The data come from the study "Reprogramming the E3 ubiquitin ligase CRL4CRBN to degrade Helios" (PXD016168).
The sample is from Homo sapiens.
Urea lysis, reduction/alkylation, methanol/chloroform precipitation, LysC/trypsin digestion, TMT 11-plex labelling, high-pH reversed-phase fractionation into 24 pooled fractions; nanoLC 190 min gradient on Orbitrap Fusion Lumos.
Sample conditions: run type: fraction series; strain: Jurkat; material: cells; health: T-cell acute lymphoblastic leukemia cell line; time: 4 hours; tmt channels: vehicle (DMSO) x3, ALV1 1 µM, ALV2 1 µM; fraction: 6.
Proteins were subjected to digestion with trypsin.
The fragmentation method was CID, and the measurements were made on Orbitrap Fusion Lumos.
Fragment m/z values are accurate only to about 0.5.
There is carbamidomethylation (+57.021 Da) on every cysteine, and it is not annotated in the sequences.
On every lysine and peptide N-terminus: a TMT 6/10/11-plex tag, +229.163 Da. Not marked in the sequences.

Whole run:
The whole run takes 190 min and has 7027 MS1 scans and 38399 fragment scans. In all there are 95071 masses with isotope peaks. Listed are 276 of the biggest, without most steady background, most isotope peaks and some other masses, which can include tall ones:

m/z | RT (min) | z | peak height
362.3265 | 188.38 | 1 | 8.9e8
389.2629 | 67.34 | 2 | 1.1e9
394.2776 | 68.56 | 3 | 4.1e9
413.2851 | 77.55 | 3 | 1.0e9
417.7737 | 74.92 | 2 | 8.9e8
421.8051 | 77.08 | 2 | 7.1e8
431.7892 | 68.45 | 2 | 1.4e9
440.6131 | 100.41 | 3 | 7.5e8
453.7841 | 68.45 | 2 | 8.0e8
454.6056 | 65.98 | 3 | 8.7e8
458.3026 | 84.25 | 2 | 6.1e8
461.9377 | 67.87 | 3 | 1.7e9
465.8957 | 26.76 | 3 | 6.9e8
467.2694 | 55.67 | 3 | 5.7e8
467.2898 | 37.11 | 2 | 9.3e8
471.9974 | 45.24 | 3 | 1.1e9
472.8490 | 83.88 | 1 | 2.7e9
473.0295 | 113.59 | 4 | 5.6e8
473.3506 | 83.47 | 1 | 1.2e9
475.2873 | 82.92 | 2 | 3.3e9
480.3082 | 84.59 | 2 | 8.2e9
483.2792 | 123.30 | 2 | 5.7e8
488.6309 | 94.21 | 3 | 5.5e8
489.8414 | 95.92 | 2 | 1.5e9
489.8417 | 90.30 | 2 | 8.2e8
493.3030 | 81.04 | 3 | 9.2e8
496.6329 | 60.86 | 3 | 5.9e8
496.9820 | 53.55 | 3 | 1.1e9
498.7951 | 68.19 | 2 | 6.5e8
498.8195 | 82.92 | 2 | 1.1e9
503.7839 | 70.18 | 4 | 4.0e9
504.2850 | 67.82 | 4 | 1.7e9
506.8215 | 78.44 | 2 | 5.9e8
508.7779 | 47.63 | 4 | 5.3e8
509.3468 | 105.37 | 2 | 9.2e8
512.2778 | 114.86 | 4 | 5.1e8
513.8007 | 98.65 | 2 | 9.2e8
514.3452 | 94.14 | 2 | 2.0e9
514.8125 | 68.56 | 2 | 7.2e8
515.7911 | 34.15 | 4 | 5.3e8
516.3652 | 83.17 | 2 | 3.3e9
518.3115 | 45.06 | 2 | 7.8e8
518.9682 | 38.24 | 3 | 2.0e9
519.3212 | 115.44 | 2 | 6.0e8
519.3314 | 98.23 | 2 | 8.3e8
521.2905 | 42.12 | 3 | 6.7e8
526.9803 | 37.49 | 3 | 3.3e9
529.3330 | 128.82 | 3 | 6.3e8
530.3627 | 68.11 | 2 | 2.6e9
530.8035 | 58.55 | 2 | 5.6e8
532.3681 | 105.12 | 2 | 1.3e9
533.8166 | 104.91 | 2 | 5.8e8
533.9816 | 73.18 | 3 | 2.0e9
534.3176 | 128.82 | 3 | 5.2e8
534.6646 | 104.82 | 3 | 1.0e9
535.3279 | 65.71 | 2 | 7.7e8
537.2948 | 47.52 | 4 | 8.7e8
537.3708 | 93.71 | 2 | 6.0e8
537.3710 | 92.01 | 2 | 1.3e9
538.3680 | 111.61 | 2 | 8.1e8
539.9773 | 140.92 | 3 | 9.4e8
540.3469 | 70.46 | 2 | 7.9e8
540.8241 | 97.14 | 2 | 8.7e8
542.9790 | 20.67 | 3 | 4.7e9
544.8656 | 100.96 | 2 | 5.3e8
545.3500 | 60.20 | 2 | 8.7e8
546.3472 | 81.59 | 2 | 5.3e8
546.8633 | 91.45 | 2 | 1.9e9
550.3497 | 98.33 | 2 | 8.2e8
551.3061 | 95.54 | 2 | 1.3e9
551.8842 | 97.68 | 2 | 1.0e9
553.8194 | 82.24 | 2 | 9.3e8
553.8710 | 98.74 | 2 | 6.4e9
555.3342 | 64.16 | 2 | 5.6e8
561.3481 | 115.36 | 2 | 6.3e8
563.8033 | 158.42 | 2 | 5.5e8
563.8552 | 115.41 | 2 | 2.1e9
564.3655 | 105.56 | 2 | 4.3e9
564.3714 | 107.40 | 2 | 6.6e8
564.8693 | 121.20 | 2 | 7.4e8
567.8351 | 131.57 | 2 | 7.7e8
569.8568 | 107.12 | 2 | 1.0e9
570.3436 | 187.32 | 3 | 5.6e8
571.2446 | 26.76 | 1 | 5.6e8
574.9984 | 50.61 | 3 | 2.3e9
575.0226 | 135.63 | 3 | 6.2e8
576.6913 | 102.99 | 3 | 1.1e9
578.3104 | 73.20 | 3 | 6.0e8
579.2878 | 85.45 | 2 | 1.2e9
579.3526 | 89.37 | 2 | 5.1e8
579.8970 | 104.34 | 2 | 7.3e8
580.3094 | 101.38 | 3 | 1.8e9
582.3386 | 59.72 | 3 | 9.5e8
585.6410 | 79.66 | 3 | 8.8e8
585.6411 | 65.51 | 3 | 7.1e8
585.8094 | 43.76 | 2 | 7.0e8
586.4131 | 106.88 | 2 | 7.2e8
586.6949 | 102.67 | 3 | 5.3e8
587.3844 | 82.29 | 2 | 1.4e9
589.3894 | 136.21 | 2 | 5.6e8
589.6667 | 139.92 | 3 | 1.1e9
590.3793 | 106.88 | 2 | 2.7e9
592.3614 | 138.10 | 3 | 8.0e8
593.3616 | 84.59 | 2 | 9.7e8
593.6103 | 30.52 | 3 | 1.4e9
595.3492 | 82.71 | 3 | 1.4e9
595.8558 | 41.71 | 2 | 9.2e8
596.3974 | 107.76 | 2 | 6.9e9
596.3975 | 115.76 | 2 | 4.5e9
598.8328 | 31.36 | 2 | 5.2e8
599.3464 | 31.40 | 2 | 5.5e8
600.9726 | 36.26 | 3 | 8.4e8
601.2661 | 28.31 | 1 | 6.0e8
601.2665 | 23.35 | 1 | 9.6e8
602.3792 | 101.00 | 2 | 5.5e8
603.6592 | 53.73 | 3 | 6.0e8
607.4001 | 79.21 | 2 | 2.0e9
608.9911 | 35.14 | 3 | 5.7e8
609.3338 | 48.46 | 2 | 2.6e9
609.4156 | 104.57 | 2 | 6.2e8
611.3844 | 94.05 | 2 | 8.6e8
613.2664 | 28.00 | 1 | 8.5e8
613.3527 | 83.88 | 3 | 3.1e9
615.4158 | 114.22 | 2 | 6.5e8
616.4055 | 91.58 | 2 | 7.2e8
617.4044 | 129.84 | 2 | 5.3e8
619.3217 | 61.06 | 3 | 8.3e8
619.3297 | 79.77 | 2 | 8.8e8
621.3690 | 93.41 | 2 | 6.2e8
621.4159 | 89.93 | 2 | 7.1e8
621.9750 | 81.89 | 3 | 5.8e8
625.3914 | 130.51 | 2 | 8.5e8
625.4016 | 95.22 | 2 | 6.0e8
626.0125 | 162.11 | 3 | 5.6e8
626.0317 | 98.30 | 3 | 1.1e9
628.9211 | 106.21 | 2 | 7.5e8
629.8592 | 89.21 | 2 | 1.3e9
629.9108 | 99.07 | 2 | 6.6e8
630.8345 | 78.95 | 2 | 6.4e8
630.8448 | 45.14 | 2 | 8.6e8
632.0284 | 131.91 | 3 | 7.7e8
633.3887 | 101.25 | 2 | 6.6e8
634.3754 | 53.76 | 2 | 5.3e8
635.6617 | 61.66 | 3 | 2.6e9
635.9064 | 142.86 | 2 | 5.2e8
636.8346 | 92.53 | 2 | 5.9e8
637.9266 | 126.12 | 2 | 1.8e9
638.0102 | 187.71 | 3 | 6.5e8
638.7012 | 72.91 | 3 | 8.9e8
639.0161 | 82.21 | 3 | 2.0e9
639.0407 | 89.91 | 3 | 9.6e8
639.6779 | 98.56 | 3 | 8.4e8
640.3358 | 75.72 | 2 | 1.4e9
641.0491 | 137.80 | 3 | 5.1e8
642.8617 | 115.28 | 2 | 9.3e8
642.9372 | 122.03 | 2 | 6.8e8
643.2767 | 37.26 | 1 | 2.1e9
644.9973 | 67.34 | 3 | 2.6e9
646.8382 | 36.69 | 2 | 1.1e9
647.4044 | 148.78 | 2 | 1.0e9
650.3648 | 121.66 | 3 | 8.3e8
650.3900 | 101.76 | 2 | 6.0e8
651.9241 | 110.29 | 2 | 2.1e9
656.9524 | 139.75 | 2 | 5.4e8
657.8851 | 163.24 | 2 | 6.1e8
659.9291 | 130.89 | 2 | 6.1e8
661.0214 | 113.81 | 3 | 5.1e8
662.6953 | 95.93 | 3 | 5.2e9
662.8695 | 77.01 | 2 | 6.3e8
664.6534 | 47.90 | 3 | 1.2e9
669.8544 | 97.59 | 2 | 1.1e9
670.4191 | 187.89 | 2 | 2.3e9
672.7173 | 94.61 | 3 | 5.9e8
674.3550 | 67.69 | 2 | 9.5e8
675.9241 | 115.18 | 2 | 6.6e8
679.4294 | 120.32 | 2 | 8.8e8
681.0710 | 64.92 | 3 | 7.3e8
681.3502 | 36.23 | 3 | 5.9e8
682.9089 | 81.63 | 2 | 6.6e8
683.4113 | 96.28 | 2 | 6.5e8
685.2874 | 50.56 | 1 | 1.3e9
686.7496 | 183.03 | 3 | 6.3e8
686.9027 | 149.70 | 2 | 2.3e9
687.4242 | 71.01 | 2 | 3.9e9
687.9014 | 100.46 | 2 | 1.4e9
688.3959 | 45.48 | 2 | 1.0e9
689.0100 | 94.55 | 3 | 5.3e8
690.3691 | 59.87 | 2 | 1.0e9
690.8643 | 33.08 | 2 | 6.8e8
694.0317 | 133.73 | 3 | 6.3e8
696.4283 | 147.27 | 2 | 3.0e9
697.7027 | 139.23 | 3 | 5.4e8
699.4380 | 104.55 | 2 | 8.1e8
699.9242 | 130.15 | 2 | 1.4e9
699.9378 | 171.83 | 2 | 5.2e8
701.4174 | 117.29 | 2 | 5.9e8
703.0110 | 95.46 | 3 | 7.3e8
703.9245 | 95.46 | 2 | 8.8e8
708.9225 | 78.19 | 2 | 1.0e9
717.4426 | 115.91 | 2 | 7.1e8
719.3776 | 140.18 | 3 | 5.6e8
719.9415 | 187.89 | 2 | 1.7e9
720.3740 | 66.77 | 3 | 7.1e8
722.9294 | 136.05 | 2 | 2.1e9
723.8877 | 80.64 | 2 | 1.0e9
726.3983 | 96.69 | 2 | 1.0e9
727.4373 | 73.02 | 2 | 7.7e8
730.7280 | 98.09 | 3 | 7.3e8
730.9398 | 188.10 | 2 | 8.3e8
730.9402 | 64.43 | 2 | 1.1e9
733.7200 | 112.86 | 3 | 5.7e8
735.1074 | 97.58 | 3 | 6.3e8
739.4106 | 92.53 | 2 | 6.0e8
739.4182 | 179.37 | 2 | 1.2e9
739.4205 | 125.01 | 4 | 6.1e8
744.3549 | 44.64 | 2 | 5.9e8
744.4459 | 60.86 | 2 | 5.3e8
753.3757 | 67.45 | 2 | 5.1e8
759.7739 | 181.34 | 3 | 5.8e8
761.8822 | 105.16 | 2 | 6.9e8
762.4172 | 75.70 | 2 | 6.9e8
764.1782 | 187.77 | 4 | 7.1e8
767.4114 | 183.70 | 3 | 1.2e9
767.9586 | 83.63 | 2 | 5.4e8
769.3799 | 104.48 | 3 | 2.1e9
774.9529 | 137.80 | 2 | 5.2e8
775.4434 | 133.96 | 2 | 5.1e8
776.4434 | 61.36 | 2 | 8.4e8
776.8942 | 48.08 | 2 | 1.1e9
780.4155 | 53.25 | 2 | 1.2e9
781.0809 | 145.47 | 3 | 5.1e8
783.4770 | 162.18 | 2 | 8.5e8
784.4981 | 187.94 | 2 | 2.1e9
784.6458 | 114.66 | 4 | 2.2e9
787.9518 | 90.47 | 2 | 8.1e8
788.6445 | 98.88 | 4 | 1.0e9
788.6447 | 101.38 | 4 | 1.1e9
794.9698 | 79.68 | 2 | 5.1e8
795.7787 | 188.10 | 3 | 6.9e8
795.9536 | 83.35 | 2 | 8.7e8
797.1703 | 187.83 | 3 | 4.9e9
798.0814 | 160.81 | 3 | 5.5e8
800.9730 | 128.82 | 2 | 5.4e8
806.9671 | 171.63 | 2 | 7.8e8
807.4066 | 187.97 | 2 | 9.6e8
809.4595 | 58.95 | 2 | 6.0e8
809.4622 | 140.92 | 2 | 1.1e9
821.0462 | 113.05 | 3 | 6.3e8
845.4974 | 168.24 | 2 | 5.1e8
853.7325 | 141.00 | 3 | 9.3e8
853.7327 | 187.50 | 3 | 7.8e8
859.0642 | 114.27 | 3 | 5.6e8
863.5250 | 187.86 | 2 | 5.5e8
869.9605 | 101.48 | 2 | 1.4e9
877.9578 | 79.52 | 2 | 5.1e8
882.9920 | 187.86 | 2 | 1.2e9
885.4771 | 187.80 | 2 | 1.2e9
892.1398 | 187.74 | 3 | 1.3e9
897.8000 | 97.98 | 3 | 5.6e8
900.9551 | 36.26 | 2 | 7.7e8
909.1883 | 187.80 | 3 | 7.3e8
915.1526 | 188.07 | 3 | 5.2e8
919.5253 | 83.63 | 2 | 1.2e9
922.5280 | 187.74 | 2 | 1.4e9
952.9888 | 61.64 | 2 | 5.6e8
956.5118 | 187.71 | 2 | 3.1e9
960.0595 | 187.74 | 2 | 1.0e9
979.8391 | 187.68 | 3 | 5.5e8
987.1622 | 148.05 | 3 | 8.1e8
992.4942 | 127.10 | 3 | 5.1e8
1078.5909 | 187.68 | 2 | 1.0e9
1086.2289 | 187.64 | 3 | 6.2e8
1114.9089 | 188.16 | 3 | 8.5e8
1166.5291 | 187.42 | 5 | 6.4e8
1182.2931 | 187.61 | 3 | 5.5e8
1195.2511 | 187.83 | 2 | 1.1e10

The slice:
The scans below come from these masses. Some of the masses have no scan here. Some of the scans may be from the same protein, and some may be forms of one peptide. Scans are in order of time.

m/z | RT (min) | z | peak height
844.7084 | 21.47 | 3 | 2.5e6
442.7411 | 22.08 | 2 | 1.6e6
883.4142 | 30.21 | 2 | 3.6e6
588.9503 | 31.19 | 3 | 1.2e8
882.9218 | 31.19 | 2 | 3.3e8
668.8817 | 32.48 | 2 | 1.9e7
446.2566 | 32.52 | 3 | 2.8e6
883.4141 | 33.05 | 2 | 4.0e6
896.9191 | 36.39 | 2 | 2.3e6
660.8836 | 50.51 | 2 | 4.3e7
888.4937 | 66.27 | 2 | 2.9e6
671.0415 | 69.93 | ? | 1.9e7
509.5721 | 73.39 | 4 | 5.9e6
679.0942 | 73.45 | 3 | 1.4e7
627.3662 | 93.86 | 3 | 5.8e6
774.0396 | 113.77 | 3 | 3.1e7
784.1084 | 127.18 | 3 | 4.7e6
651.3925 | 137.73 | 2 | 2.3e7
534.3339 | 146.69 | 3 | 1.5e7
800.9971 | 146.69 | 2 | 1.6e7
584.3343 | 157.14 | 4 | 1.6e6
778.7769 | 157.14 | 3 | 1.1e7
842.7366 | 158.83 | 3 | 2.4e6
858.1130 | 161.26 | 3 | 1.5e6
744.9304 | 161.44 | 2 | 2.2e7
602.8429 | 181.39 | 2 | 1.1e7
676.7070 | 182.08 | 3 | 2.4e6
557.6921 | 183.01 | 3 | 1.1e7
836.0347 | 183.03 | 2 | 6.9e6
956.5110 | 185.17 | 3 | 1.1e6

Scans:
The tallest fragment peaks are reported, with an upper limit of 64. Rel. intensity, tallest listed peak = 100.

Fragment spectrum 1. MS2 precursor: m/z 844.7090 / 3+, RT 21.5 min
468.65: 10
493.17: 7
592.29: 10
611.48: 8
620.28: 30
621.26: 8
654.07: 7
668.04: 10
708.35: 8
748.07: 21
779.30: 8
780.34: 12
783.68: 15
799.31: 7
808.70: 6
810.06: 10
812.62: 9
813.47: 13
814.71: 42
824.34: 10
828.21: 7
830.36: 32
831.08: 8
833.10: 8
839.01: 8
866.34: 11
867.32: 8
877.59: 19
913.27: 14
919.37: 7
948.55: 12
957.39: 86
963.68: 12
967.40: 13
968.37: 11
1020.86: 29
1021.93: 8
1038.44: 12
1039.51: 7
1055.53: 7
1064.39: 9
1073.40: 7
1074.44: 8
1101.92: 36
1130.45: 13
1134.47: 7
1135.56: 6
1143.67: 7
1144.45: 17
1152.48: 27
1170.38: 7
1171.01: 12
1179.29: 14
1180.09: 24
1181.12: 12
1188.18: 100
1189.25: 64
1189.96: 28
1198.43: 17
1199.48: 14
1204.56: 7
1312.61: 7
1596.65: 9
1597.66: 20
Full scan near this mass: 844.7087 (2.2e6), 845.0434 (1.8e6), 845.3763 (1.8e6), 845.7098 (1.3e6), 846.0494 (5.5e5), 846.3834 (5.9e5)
What it could be: {"TCECRPGMICATSATNSCAR": "very high, 99%"}
Annotated peaks: 468.65 (b5++); 493.17 (y4); 592.29 (a3); 611.48 (b8++); 620.28 (b3); 621.26 (b3 isotope); 668.04 (b9++); 708.35 (y6); 748.07 (b10++); 779.30 (y7); 780.34 (b4); 783.68 (b11++); 799.31 (y15++); 839.01 (precursor-H2O+++); 866.34 (y8); 877.59 (b13++); 913.27 (b14++); 919.37 (b5-NH3); 957.39 (y17++); 963.68 (b15++); 967.40 (y9); 1020.86 (b16++); 1038.44 (y10); 1039.51 (y10 isotope); 1064.39 (b17++); 1073.40 (b7-NH3); 1101.92 (y19++); 1144.45 (b18++); 1179.29 (b19++); 1198.43 (y11); 1199.48 (y11 isotope); 1204.56 (b8-NH3); 1596.65 (y15)

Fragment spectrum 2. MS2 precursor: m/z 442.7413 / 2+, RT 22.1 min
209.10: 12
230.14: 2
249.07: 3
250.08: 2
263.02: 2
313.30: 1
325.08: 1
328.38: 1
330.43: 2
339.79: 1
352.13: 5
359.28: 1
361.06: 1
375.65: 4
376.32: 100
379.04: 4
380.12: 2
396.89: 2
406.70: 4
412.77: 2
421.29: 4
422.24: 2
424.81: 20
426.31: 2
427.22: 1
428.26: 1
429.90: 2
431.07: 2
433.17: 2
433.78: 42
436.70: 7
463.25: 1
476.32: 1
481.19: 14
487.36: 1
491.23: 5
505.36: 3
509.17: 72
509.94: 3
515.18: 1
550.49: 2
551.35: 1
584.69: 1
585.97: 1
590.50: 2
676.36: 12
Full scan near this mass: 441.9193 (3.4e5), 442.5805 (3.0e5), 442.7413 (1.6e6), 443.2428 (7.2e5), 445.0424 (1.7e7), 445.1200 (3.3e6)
What it could be: none found

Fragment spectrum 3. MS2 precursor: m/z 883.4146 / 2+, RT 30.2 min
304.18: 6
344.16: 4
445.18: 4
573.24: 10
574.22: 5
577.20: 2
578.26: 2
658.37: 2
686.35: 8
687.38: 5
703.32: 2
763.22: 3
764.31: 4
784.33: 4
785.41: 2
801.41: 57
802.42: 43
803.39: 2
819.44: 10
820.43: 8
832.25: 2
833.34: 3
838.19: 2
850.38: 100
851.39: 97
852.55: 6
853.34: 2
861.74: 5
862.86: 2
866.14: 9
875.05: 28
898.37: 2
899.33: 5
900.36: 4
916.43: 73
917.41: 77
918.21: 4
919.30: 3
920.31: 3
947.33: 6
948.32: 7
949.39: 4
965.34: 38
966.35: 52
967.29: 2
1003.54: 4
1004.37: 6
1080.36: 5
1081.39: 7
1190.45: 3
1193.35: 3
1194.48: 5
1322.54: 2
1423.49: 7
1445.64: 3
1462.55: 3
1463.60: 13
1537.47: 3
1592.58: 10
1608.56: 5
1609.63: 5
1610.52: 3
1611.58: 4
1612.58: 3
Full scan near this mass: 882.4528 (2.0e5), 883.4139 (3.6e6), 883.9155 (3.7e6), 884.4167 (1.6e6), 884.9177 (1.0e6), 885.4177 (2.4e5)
What it could be: {"NTQIDN(deam)SWGSEER": "very high, 99%"}
Annotated peaks: 304.18 (y2); 344.16 (b1); 445.18 (b2); 573.24 (b3); 574.22 (b3 isotope); 577.20 (y5); 658.37 (a4); 686.35 (b4); 763.22 (y6); 784.33 (b5-NH3); 785.41 (b5-NH3 isotope); 801.41 (b5); 832.25 (y7-H2O); 833.34 (y7-NH3); 850.38 (y7); 898.37 (b6-H2O); 899.33 (b6-NH3); 916.43 (b6); 947.33 (y8-H2O); 948.32 (y8-NH3); 949.39 (y8-NH3 isotope); 965.34 (y8); 1003.54 (b7); 1080.36 (y9); 1445.64 (b11-NH3); 1462.55 (b11)

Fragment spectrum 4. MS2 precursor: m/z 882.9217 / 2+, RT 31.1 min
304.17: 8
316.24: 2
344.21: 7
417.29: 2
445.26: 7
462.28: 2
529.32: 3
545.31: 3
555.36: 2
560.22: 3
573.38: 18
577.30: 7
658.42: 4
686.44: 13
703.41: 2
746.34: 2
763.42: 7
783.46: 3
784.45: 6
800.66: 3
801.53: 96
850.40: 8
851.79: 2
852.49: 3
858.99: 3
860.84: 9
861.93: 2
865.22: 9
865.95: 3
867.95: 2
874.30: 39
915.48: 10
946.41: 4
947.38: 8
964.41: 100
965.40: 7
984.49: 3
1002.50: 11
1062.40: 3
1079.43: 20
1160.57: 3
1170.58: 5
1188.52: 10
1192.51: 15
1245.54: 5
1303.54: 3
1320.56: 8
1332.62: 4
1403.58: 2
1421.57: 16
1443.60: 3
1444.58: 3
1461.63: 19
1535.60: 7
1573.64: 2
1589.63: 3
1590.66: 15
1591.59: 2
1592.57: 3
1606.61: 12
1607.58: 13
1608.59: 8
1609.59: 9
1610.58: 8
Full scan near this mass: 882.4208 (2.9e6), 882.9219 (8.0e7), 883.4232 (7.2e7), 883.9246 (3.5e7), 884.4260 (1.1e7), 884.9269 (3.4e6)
Relative to scan 3, this peptide measures about 0.99 Da lighter. The peaks in common include that scan's b2, b3, b4, b5, y2, y5, y6 and y7.
What it could be: {"NTQIDNSWGSEER": "very high, 99%"}
Annotated peaks: 304.17 (y2); 316.24 (a1); 344.21 (b1); 417.29 (a2); 445.26 (b2); 545.31 (a3); 555.36 (b3-H2O); 560.22 (y5-NH3); 573.38 (b3); 577.30 (y5); 658.42 (a4); 686.44 (b4); 746.34 (y6-NH3); 763.42 (y6); 783.46 (b5-H2O); 784.45 (b5-NH3); 801.53 (b5); 850.40 (y7); 874.30 (precursor-H2O++); 915.48 (b6); 946.41 (y8-H2O); 947.38 (y8-NH3); 964.41 (y8); 965.40 (y8 isotope); 984.49 (b7-H2O); 1002.50 (b7); 1062.40 (y9-NH3); 1079.43 (y9); 1160.57 (a8); 1170.58 (b8-H2O); 1188.52 (b8); 1192.51 (y10); 1245.54 (b9); 1303.54 (y11-NH3); 1320.56 (y11); 1332.62 (b10); 1403.58 (y12-H2O); 1421.57 (y12); 1443.60 (b11-H2O); 1461.63 (b11); 1573.64 (b12-NH3); 1590.66 (b12); 1591.59 (b12 isotope)

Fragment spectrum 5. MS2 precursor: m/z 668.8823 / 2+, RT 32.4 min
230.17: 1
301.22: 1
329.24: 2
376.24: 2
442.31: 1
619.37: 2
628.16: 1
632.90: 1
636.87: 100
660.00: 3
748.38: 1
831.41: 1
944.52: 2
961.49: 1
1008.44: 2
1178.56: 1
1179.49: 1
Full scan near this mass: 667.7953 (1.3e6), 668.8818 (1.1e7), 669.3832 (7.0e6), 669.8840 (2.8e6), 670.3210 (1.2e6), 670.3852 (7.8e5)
What it could be: {"VLM(ox)ENEK": "high, 90%"}
Annotated peaks: 301.22 (a1); 329.24 (b1); 376.24 (y1); 442.31 (b2); 619.37 (y3); 660.00 (precursor-H2O++); 961.49 (b6); 1008.44 (y6)

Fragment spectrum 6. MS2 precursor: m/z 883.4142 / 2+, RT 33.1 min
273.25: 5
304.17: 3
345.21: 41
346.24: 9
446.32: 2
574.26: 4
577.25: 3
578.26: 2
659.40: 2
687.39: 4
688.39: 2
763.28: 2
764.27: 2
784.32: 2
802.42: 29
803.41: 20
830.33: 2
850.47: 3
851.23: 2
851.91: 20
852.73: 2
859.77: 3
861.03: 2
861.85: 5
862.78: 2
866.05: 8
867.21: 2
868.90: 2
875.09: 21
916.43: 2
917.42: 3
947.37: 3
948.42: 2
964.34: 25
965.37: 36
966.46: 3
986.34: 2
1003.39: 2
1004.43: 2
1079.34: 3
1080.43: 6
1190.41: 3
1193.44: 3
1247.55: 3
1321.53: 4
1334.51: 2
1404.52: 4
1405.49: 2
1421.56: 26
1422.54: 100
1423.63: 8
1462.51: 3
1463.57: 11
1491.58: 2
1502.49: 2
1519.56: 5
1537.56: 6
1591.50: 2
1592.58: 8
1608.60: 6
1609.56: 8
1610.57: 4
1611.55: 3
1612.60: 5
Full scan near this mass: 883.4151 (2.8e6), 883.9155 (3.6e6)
The same precursor as scan 3, but 3 min later. A modification may sit on another residue here, which would move the fragments between the two sites. Shared peaks include that scan's b6, b7, b11, y2, y5, y6 and y7.
What it could be: {"N(deam)TQIDNSWGSEER": "very high, 98%"}
Annotated peaks: 304.17 (y2); 345.21 (b1); 446.32 (b2); 574.26 (b3); 577.25 (y5); 687.39 (b4); 688.39 (b4 isotope); 763.28 (y6); 784.32 (b5-H2O); 802.42 (b5); 850.47 (y7); 916.43 (b6); 947.37 (y8-NH3); 964.34 (y8); 986.34 (b7-NH3); 1003.39 (b7); 1079.34 (y9); 1404.52 (y12-NH3); 1405.49 (y12-NH3 isotope); 1421.56 (y12); 1462.51 (b11); 1591.50 (b12)

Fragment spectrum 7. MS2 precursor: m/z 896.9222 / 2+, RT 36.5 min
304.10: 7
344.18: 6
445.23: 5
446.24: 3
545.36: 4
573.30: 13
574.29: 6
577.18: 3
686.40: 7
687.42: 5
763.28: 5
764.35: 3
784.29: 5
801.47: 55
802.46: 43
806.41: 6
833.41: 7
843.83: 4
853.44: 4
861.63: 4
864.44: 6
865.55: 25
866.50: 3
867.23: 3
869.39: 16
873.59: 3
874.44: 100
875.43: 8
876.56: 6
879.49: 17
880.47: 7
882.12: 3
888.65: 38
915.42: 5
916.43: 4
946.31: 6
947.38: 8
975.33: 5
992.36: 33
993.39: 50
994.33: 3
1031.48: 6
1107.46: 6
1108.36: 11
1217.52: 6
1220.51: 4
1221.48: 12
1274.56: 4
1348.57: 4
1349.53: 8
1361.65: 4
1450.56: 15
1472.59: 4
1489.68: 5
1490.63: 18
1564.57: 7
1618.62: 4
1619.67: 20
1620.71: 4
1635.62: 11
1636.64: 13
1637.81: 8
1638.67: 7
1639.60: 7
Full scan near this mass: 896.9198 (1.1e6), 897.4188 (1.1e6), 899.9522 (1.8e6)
Against scan 4, this peptide measures about 28.00 Da heavier. Recurring here: scan 4's b2, b3, b4, b5, b6, y2, y5 and y6. Shifted by that mass: that scan's b11 to 1489.68, b12 to 1618.62, y8 to 992.36, y9 to 1107.46, y10 to 1220.51.
What it could be: {"NTQIDNS(fo)WGSEER": "high, 90%"}
Annotated peaks: 304.10 (y2); 344.18 (b1); 445.23 (b2); 573.30 (b3); 574.29 (b3 isotope); 577.18 (y5); 686.40 (b4); 763.28 (y6); 764.35 (y6 isotope); 784.29 (b5-NH3); 801.47 (b5); 915.42 (b6); 975.33 (y8-NH3); 992.36 (y8); 1107.46 (y9); 1220.51 (y10); 1348.57 (y11); 1472.59 (b11-NH3); 1489.68 (b11); 1618.62 (b12)

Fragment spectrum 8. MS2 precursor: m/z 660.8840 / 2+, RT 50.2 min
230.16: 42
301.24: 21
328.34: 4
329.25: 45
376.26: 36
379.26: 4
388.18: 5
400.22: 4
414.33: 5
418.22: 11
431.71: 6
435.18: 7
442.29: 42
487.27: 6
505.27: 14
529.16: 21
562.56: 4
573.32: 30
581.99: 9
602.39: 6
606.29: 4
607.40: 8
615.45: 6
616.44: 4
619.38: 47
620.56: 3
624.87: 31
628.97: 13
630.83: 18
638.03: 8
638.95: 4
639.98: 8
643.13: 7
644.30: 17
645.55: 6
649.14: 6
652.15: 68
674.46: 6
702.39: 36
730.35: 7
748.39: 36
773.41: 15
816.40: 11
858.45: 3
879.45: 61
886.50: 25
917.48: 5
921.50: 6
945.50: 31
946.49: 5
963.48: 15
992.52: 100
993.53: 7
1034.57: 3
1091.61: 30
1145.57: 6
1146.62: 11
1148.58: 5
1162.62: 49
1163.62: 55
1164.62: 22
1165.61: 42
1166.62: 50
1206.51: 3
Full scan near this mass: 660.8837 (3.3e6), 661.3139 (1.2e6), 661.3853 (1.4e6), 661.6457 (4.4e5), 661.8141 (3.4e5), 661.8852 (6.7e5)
Compared with scan 5, the neutral mass is about 16.00 Da lighter. Shared peaks include that scan's b1, b2, y1 and y3. Moved by the same mass: scan 5's b6 to 945.50, y6 to 992.52.
What it could be: {"VLMENEK": "very high, 99%"}
Annotated peaks: 301.24 (a1); 329.25 (b1); 376.26 (y1); 414.33 (a2); 442.29 (b2); 487.27 (y2-H2O); 505.27 (y2); 573.32 (b3); 602.39 (y3-NH3); 619.38 (y3); 620.56 (y3 isotope); 652.15 (precursor-H2O++); 674.46 (a4); 702.39 (b4); 730.35 (y4-H2O); 748.39 (y4); 816.40 (b5); 879.45 (y5); 917.48 (a6); 945.50 (b6); 946.49 (b6 isotope); 992.52 (y6); 993.53 (y6 isotope)

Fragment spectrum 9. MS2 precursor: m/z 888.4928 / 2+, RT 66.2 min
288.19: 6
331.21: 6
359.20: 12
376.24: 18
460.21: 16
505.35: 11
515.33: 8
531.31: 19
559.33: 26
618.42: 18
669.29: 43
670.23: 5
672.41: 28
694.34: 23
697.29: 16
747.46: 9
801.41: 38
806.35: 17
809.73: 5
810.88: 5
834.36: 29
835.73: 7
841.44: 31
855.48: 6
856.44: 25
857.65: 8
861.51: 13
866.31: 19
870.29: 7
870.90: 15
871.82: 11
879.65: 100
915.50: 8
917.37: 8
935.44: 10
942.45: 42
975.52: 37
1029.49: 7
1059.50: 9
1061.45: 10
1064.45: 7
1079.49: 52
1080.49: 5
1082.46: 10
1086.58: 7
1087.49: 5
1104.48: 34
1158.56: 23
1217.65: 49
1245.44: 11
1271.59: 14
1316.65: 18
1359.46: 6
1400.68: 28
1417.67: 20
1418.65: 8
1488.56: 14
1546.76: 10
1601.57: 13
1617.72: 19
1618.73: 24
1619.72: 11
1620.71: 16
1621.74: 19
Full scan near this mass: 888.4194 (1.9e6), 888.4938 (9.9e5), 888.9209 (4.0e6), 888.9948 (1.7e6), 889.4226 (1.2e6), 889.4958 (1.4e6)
What it could be: {"ETVLENNELEK": "very high, 99%"}
Annotated peaks: 331.21 (a1); 359.20 (b1); 376.24 (y1); 460.21 (b2); 505.35 (y2); 531.31 (a3); 559.33 (b3); 618.42 (y3); 672.41 (b4); 747.46 (y4); 801.41 (b5); 861.51 (y5); 879.65 (precursor-H2O++); 915.50 (b6); 975.52 (y6); 1029.49 (b7); 1086.58 (y7-H2O); 1104.48 (y7); 1158.56 (b8); 1217.65 (y8); 1271.59 (b9); 1316.65 (y9); 1400.68 (b10); 1417.67 (y10); 1418.65 (y10 isotope)

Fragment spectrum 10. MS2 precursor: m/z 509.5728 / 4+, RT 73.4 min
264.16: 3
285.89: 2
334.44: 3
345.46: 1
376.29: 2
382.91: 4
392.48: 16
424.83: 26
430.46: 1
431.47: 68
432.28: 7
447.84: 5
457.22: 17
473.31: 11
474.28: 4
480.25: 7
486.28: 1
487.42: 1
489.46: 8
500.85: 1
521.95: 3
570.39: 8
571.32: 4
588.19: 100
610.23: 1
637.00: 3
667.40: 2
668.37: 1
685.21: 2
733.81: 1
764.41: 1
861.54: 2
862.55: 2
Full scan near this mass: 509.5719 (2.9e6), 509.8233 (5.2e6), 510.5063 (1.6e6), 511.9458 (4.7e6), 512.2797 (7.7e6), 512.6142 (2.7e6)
What it could be: {"LAFQQKPPPPPK": "very high, 99%"}
Annotated peaks: 334.44 (y4++); 382.91 (y5++); 431.47 (y6++); 473.31 (y2); 474.28 (y2 isotope); 570.39 (y3); 571.32 (y3 isotope); 588.19 (b6++); 667.40 (y4); 861.54 (y6)

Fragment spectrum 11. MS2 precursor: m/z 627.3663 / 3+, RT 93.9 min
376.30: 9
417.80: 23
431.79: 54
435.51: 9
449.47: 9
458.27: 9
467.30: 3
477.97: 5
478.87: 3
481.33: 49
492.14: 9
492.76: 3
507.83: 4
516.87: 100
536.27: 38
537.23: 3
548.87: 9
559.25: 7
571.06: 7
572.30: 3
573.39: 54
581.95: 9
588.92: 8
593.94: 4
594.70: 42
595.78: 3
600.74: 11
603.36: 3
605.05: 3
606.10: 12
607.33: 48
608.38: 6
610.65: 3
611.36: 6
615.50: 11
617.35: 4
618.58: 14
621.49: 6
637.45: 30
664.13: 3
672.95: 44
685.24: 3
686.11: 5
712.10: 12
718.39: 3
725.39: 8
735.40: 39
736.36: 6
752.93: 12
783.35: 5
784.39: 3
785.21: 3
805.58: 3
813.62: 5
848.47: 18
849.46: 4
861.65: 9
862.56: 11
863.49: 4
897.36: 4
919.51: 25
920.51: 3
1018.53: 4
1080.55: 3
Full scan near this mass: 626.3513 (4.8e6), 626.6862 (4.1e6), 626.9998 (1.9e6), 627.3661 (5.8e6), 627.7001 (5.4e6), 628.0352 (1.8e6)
What it could be: {"LDLPGHVALQACK": "very high, 99%"}
Annotated peaks: 376.30 (y1); 431.79 (b6++); 458.27 (b2); 481.33 (b7++); 516.87 (b8++); 536.27 (y2); 537.23 (y2 isotope); 573.39 (b9++); 607.33 (y3); 608.38 (y3 isotope); 637.45 (b10++); 672.95 (b11++); 712.10 (y11++); 718.39 (y4-NH3); 725.39 (b5); 735.40 (y4); 736.36 (y4 isotope); 752.93 (b12++); 848.47 (y5); 849.46 (y5 isotope); 862.56 (b6); 863.49 (b6 isotope); 919.51 (y6); 920.51 (y6 isotope); 1018.53 (y7)

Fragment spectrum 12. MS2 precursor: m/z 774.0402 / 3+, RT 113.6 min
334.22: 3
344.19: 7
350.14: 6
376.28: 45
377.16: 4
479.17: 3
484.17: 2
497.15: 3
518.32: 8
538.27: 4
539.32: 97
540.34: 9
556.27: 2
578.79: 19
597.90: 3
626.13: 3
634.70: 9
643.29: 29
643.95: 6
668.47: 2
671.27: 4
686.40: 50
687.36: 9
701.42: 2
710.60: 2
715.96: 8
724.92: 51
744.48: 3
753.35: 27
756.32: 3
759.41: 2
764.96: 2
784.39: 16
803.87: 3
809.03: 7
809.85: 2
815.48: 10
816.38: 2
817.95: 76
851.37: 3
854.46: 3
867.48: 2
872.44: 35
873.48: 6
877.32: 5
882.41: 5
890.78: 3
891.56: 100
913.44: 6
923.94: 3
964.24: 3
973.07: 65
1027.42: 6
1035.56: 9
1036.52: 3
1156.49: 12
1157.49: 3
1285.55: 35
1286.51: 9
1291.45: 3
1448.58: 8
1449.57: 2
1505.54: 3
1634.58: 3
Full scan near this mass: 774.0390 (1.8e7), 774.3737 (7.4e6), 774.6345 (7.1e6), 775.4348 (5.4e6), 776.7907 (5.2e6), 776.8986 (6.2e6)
What it could be: unassigned

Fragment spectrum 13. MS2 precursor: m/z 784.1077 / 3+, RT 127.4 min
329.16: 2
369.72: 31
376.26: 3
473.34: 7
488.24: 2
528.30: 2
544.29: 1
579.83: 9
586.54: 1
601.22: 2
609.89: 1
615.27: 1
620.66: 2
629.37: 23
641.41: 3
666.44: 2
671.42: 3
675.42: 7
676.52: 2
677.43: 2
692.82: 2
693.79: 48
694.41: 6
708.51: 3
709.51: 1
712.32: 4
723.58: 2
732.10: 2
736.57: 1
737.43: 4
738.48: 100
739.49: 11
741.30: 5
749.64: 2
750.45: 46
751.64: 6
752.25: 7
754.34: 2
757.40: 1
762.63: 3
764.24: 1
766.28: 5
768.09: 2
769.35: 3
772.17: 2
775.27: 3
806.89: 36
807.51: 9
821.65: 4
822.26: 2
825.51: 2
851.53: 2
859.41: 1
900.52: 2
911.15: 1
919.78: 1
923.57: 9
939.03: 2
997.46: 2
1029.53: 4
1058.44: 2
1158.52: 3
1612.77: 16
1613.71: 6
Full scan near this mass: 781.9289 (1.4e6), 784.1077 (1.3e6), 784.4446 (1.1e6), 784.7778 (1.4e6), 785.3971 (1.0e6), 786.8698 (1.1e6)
What it could be: {"VAQM(ox)PQEEVELLPPAPK": "very high, 99%"}
Annotated peaks: 369.72 (y5++); 376.26 (y1); 473.34 (y2); 528.30 (b3); 579.83 (b8++); 629.37 (b9++); 641.41 (y4); 675.42 (b4); 676.52 (b4 isotope); 693.79 (b10++); 738.48 (y5); 739.49 (y5 isotope); 741.30 (b11-H2O++); 750.45 (b11++); 754.34 (b5-H2O); 806.89 (b12++); 900.52 (b6); 1029.53 (b7); 1158.52 (b8); 1612.77 (b12); 1613.71 (b12 isotope)

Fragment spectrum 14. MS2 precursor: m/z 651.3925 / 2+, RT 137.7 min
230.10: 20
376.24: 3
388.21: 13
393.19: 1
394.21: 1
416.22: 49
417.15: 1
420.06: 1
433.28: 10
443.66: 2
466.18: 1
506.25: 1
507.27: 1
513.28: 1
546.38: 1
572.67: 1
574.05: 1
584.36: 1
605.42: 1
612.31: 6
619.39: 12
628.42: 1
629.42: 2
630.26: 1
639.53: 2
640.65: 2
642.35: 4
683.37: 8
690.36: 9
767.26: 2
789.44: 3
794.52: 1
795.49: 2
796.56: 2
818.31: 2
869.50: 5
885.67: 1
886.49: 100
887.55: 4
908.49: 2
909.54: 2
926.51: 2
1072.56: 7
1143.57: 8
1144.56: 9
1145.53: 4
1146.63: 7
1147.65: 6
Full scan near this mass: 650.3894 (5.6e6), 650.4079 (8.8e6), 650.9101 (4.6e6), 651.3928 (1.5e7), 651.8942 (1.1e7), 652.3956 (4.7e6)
What it could be: {"WPVAWGK": "very high, 99%"}
Annotated peaks: 376.24 (y1); 388.21 (a1); 416.22 (b1); 417.15 (b1 isotope); 433.28 (y2); 443.66 (y6++); 612.31 (b3); 619.39 (y3); 642.35 (precursor-H2O++); 683.37 (b4); 690.36 (y4); 789.44 (y5); 886.49 (y6); 887.55 (y6 isotope); 908.49 (b6-H2O); 909.54 (b6-H2O isotope); 926.51 (b6)

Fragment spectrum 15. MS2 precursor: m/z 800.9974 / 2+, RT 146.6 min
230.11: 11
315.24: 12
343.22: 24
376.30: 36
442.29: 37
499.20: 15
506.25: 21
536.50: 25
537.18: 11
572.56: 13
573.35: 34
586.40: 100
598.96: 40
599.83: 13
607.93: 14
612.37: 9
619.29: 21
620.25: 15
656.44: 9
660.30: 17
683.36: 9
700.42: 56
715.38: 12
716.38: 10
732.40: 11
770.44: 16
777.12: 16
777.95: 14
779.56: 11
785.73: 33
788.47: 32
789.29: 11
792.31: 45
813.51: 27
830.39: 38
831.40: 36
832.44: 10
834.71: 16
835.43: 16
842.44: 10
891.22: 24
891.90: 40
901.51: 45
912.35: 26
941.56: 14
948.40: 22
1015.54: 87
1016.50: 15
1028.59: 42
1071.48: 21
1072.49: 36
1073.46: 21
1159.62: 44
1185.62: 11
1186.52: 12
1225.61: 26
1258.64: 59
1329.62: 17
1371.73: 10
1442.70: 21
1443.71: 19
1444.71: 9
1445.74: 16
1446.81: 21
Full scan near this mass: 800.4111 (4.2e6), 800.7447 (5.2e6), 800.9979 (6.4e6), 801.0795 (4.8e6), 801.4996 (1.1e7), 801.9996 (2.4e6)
What it could be: {"IVMSQLNPLK": "very high, 99%"}
Annotated peaks: 315.24 (a1); 343.22 (b1); 376.30 (y1); 442.29 (b2); 573.35 (b3); 586.40 (y3); 660.30 (b4); 683.36 (y4-NH3); 700.42 (y4); 770.44 (b5-H2O); 788.47 (b5); 789.29 (b5 isotope); 792.31 (precursor-H2O++); 813.51 (y5); 901.51 (b6); 941.56 (y6); 1015.54 (b7); 1016.50 (b7 isotope); 1028.59 (y7); 1159.62 (y8); 1225.61 (b9); 1258.64 (y9)

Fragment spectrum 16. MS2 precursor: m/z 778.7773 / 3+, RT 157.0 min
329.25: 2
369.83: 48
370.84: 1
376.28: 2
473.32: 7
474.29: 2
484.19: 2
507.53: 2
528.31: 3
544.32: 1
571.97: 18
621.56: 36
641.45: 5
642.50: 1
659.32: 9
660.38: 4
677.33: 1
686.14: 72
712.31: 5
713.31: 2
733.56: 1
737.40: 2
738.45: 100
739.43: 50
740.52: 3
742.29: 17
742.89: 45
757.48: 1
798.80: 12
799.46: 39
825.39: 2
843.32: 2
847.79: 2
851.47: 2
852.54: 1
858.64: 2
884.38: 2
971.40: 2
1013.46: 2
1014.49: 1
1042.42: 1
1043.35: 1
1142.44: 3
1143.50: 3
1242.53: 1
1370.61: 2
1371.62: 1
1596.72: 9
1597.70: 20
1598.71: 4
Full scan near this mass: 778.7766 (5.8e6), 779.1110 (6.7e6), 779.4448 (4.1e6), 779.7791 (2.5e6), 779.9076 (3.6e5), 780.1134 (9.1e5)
Compared with scan 13, the neutral mass is about 15.99 Da lighter. Recurring here: that scan's b3, y1, y2, y4, y5 and y5++. Moved by the same mass, divided by the ion's charge: that scan's b4 to 659.32, b7 to 1013.46, b8 to 1142.44, b8++ to 571.97, b9++ to 621.56.
What it could be: {"VAQMPQEEVELLPPAPK": "very high, 99%"}
Annotated peaks: 329.25 (b1); 369.83 (y5++); 376.28 (y1); 473.32 (y2); 474.29 (y2 isotope); 528.31 (b3); 544.32 (y3); 571.97 (b8++); 621.56 (b9++); 641.45 (y4); 642.50 (y4 isotope); 659.32 (b4); 660.38 (b4 isotope); 686.14 (b10++); 738.45 (y5); 739.43 (y5 isotope); 742.29 (b11++); 798.80 (b12++); 851.47 (y6); 852.54 (y6 isotope); 1013.46 (b7); 1142.44 (b8); 1370.61 (b10); 1371.62 (b10 isotope); 1596.72 (b12)

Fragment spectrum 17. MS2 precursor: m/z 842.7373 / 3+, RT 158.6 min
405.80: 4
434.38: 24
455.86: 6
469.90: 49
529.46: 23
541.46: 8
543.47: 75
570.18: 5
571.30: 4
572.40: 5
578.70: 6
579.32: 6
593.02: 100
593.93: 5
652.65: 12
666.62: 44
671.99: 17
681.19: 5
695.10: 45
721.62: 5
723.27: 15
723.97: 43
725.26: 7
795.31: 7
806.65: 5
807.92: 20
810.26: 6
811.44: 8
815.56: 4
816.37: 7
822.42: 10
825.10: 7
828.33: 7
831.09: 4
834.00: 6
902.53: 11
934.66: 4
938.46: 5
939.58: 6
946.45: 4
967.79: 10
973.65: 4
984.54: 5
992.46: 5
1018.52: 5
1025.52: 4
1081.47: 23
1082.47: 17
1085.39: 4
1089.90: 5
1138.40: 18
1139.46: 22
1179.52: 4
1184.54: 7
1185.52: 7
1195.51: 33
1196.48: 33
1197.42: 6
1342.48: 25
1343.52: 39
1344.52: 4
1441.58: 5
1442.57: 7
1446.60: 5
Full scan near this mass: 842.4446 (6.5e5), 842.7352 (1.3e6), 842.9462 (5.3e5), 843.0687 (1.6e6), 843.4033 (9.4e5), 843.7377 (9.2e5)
What it could be: {"ADHGAEGAFVFGGPFLMDESSR": "very high, 99%"}
Annotated peaks: 405.80 (b6++); 434.38 (b7++); 469.90 (b8++); 543.47 (b9++); 593.02 (y5); 593.93 (y5 isotope); 666.62 (b11++); 671.99 (y12++); 681.19 (b5); 695.10 (b12++); 723.27 (b13++); 810.26 (b6); 938.46 (b8); 967.79 (b17++); 1081.47 (y9); 1082.47 (y9 isotope); 1085.39 (b9); 1138.40 (y10); 1184.54 (b10); 1195.51 (y11); 1342.48 (y12); 1441.58 (y13)

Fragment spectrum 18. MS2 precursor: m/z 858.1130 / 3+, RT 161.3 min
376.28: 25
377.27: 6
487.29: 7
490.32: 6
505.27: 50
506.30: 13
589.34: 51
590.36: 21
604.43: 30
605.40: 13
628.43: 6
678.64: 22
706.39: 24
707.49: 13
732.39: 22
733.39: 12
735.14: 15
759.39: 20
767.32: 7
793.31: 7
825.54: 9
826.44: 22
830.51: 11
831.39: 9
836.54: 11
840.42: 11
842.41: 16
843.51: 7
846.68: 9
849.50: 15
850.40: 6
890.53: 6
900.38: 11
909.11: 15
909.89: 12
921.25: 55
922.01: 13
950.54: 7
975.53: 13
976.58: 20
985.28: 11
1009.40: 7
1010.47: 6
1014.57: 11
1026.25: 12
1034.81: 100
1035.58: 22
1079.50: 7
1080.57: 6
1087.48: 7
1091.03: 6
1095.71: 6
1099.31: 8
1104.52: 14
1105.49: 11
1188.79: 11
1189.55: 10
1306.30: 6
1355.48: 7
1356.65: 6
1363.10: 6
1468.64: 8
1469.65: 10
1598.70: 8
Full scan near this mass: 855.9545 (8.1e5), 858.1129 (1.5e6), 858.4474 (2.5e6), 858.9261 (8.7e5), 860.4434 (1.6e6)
What it could be: {"LFVPYTEM(ox)EIENEQVEK": "very high, 99%"}
Annotated peaks: 376.28 (y1); 377.27 (y1 isotope); 487.29 (y2-H2O); 490.32 (b2); 505.27 (y2); 506.30 (y2 isotope); 589.34 (b3); 590.36 (b3 isotope); 604.43 (y3); 605.40 (y3 isotope); 678.64 (b9++); 732.39 (y4); 733.39 (y4 isotope); 735.14 (b10++); 849.50 (b5); 850.40 (b5 isotope); 921.25 (b13++); 950.54 (b6); 975.53 (y6); 985.28 (b14++); 1034.81 (b15++); 1079.50 (b7); 1080.57 (b7 isotope); 1087.48 (y7-NH3); 1099.31 (b16++); 1104.52 (y7); 1105.49 (y7 isotope); 1468.64 (b10)

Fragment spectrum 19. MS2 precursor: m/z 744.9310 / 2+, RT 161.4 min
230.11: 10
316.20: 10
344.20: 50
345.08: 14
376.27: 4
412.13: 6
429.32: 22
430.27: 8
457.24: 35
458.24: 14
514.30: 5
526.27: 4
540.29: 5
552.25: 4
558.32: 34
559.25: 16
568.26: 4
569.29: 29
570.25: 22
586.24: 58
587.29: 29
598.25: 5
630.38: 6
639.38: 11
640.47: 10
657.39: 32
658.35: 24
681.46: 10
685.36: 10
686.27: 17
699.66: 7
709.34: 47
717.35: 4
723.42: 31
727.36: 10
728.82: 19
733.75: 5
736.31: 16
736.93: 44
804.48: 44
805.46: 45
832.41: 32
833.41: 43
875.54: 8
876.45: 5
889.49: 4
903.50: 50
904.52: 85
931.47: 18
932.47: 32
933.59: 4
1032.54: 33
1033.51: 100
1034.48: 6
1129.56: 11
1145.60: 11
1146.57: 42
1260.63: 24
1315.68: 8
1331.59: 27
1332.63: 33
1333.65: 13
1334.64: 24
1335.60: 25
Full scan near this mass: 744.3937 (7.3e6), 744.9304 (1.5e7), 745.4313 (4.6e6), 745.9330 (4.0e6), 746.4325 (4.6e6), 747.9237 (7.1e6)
What it could be: {"NITVFVPQWR": "very high, 99%"}
Annotated peaks: 316.20 (a1); 344.20 (b1); 429.32 (a2); 457.24 (b2); 458.24 (b2 isotope); 540.29 (b3-H2O); 558.32 (b3); 559.25 (b3 isotope); 568.26 (y4-H2O); 569.29 (y4-NH3); 586.24 (y4); 587.29 (y4 isotope); 639.38 (b4-H2O); 657.39 (b4); 685.36 (y5); 804.48 (b5); 832.41 (y6); 875.54 (a6); 903.50 (b6); 931.47 (y7); 1032.54 (y8); 1145.60 (y9)

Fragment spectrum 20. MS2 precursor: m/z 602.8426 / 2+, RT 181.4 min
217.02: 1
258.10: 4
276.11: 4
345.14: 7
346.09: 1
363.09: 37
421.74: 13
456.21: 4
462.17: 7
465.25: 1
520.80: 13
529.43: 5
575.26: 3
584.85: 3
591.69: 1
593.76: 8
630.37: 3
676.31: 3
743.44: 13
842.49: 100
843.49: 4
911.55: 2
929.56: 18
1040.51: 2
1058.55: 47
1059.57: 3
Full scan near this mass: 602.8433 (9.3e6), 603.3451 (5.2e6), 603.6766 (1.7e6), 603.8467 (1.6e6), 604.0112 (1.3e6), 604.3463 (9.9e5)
What it could be: {"LWTLVSEQ": "very high, 99%"}
Annotated peaks: 258.10 (y2-H2O); 276.11 (y2); 345.14 (y3-H2O); 363.09 (y3); 462.17 (y4); 529.43 (b2); 575.26 (y5); 593.76 (precursor-H2O++); 630.37 (b3); 676.31 (y6); 743.44 (b4); 842.49 (b5); 843.49 (b5 isotope); 911.55 (b6-H2O); 929.56 (b6); 1040.51 (b7-H2O); 1058.55 (b7); 1059.57 (b7 isotope)

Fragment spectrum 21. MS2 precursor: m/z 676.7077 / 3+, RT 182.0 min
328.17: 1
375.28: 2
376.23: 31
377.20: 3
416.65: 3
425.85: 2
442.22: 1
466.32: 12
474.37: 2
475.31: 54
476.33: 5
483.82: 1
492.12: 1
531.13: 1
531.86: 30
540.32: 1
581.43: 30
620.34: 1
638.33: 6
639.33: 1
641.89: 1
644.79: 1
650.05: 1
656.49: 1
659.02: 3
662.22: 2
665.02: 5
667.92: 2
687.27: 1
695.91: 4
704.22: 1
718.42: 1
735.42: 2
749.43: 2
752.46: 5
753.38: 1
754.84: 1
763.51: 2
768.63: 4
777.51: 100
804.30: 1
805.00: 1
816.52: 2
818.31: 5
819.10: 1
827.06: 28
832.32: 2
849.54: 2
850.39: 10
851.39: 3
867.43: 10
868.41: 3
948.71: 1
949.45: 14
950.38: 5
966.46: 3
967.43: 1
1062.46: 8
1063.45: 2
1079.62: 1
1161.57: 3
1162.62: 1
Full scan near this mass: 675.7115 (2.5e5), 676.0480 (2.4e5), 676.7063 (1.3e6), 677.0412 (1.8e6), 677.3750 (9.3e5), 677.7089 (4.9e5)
What it could be: {"ENGAFTVLVDNYVK as its M+1 isotope": "high, 85%"}
Annotated peaks: 376.23 (y1); 377.20 (y1 isotope); 475.31 (y2); 476.33 (y2 isotope); 752.46 (y4); 753.38 (y4 isotope); 832.32 (b6-NH3); 850.39 (y5-NH3); 851.39 (y5-NH3 isotope); 867.43 (y5); 868.41 (y5 isotope); 949.45 (y6-NH3); 950.38 (y6-NH3 isotope); 966.46 (y6); 967.43 (y6 isotope)

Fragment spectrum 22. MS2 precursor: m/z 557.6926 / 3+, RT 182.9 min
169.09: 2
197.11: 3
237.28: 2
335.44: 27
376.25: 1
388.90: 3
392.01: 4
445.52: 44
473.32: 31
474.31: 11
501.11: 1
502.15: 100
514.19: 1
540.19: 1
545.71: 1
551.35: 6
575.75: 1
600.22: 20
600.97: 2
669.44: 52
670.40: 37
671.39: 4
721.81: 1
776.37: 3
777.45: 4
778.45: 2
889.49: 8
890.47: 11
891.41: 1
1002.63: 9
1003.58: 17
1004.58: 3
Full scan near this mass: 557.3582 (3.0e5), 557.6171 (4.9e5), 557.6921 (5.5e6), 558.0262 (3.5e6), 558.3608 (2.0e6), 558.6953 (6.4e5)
What it could be: {"VNAVYLLPVPK": "very high, 99%"}
Annotated peaks: 237.28 (y2++); 335.44 (y4++); 376.25 (y1); 388.90 (b5++); 392.01 (y5++); 445.52 (b6++); 473.32 (y2); 474.31 (y2 isotope); 502.15 (b7++); 600.22 (b9++); 669.44 (y4); 776.37 (b5); 889.49 (b6); 1002.63 (b7)

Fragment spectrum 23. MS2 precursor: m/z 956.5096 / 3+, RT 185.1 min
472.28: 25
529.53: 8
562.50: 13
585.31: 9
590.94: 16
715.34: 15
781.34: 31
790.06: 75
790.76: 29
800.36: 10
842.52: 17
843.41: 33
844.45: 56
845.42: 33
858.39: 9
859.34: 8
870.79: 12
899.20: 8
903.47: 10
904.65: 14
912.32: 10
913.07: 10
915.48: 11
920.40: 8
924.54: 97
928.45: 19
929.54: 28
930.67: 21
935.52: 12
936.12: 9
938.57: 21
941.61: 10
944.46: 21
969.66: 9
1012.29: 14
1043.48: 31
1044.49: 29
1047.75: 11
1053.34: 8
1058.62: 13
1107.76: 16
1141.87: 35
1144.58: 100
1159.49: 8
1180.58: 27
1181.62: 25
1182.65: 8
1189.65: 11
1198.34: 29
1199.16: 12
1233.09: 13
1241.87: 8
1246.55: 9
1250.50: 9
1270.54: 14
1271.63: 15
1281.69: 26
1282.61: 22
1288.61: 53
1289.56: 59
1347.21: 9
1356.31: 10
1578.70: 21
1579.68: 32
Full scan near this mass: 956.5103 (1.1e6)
What it could be: {"IEGWELTTEPSLTHNSSGLLSPLR as its M+1 isotope": "very high, 99%"}
Annotated peaks: 472.28 (y4 or b2); 585.31 (y5); 590.94 (y11++); 715.34 (b4); 790.06 (y15++); 842.52 (y8); 844.45 (b5); 845.42 (b5 isotope); 903.47 (b14-H2O++); 912.32 (b14++); 929.54 (y9); 930.67 (y9 isotope); 969.66 (b15++); 1012.29 (y19++); 1043.48 (y10); 1047.75 (b17-H2O++); 1058.62 (b7); 1141.87 (b19++); 1159.49 (b8); 1180.58 (y11); 1198.34 (y22++ or b20++); 1241.87 (b21++); 1270.54 (b9-H2O); 1281.69 (y12); 1282.61 (y12 isotope); 1288.61 (b9); 1578.70 (y15)

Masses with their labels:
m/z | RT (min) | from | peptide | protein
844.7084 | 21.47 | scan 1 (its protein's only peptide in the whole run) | TCECRPGMICATSATNSCAR | TNFRSF8 (rests on one peptide)
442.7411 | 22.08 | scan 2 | unassigned | -
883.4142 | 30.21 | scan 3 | NTQIDN(deam)SWGSEER | LGALS9
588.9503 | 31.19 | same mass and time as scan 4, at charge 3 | NTQIDNSWGSEER | LGALS9
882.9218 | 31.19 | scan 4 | NTQIDNSWGSEER | LGALS9
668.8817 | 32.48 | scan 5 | VLM(ox)ENEK | CDK9
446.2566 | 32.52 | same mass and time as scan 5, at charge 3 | VLM(ox)ENEK | CDK9
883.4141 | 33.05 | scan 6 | N(deam)TQIDNSWGSEER | LGALS9
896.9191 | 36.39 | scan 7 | NTQIDNS(fo)WGSEER | LGALS9
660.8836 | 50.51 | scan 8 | VLMENEK | CDK9
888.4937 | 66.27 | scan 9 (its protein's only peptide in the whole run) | ETVLENNELEK | LTN1 (rests on one peptide)
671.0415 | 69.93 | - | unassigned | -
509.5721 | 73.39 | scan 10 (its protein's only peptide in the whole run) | LAFQQKPPPPPK | CLPX (rests on one peptide)
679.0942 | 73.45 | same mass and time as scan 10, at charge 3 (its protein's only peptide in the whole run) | LAFQQKPPPPPK | CLPX (rests on one peptide)
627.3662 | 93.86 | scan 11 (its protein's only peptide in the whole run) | LDLPGHVALQACK | UTRN (rests on one peptide)
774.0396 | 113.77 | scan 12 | unassigned | -
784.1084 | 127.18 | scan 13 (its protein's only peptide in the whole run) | VAQM(ox)PQEEVELLPPAPK | BRD3 (rests on one peptide)
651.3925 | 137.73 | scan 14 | WPVAWGK | HELZ
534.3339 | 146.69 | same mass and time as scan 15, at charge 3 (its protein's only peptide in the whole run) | IVMSQLNPLK | RRN3 (or a close relative) (rests on one peptide)
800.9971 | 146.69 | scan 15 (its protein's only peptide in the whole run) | IVMSQLNPLK | RRN3 (or a close relative) (rests on one peptide)
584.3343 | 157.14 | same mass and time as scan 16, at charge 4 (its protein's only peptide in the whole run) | VAQMPQEEVELLPPAPK | BRD3 (rests on one peptide)
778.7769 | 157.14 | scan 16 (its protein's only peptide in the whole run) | VAQMPQEEVELLPPAPK | BRD3 (rests on one peptide)
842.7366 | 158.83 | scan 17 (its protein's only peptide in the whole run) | ADHGAEGAFVFGGPFLMDESSR | CES3 (rests on one peptide)
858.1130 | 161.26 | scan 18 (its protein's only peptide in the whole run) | LFVPYTEM(ox)EIENEQVEK | CHM (rests on one peptide)
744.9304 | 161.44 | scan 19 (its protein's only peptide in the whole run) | NITVFVPQWR | N4BP1 (rests on one peptide)
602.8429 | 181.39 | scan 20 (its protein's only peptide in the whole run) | LWTLVSEQ | RPL27A (rests on one peptide)
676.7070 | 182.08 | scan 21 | ENGAFTVLVDNYVK as its M+1 isotope | IARS1
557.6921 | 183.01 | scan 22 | VNAVYLLPVPK | HELZ
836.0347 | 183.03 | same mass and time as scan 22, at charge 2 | VNAVYLLPVPK | HELZ
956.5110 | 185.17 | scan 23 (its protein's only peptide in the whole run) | IEGWELTTEPSLTHNSSGLLSPLR as its M+1 isotope | LTN1 (rests on one peptide)

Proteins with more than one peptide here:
- Scans 9 and 23: 2 peptides of E3 ubiquitin-protein ligase listerin (LTN1, O94822). These scans cover residues 563-586 and 1015-1025 of its 1766 residues.
- Scans 14 and 22: 2 peptides of Probable helicase with zinc finger domain (HELZ, P42694). These scans cover residues 531-541 and 938-944 of its 1942 residues.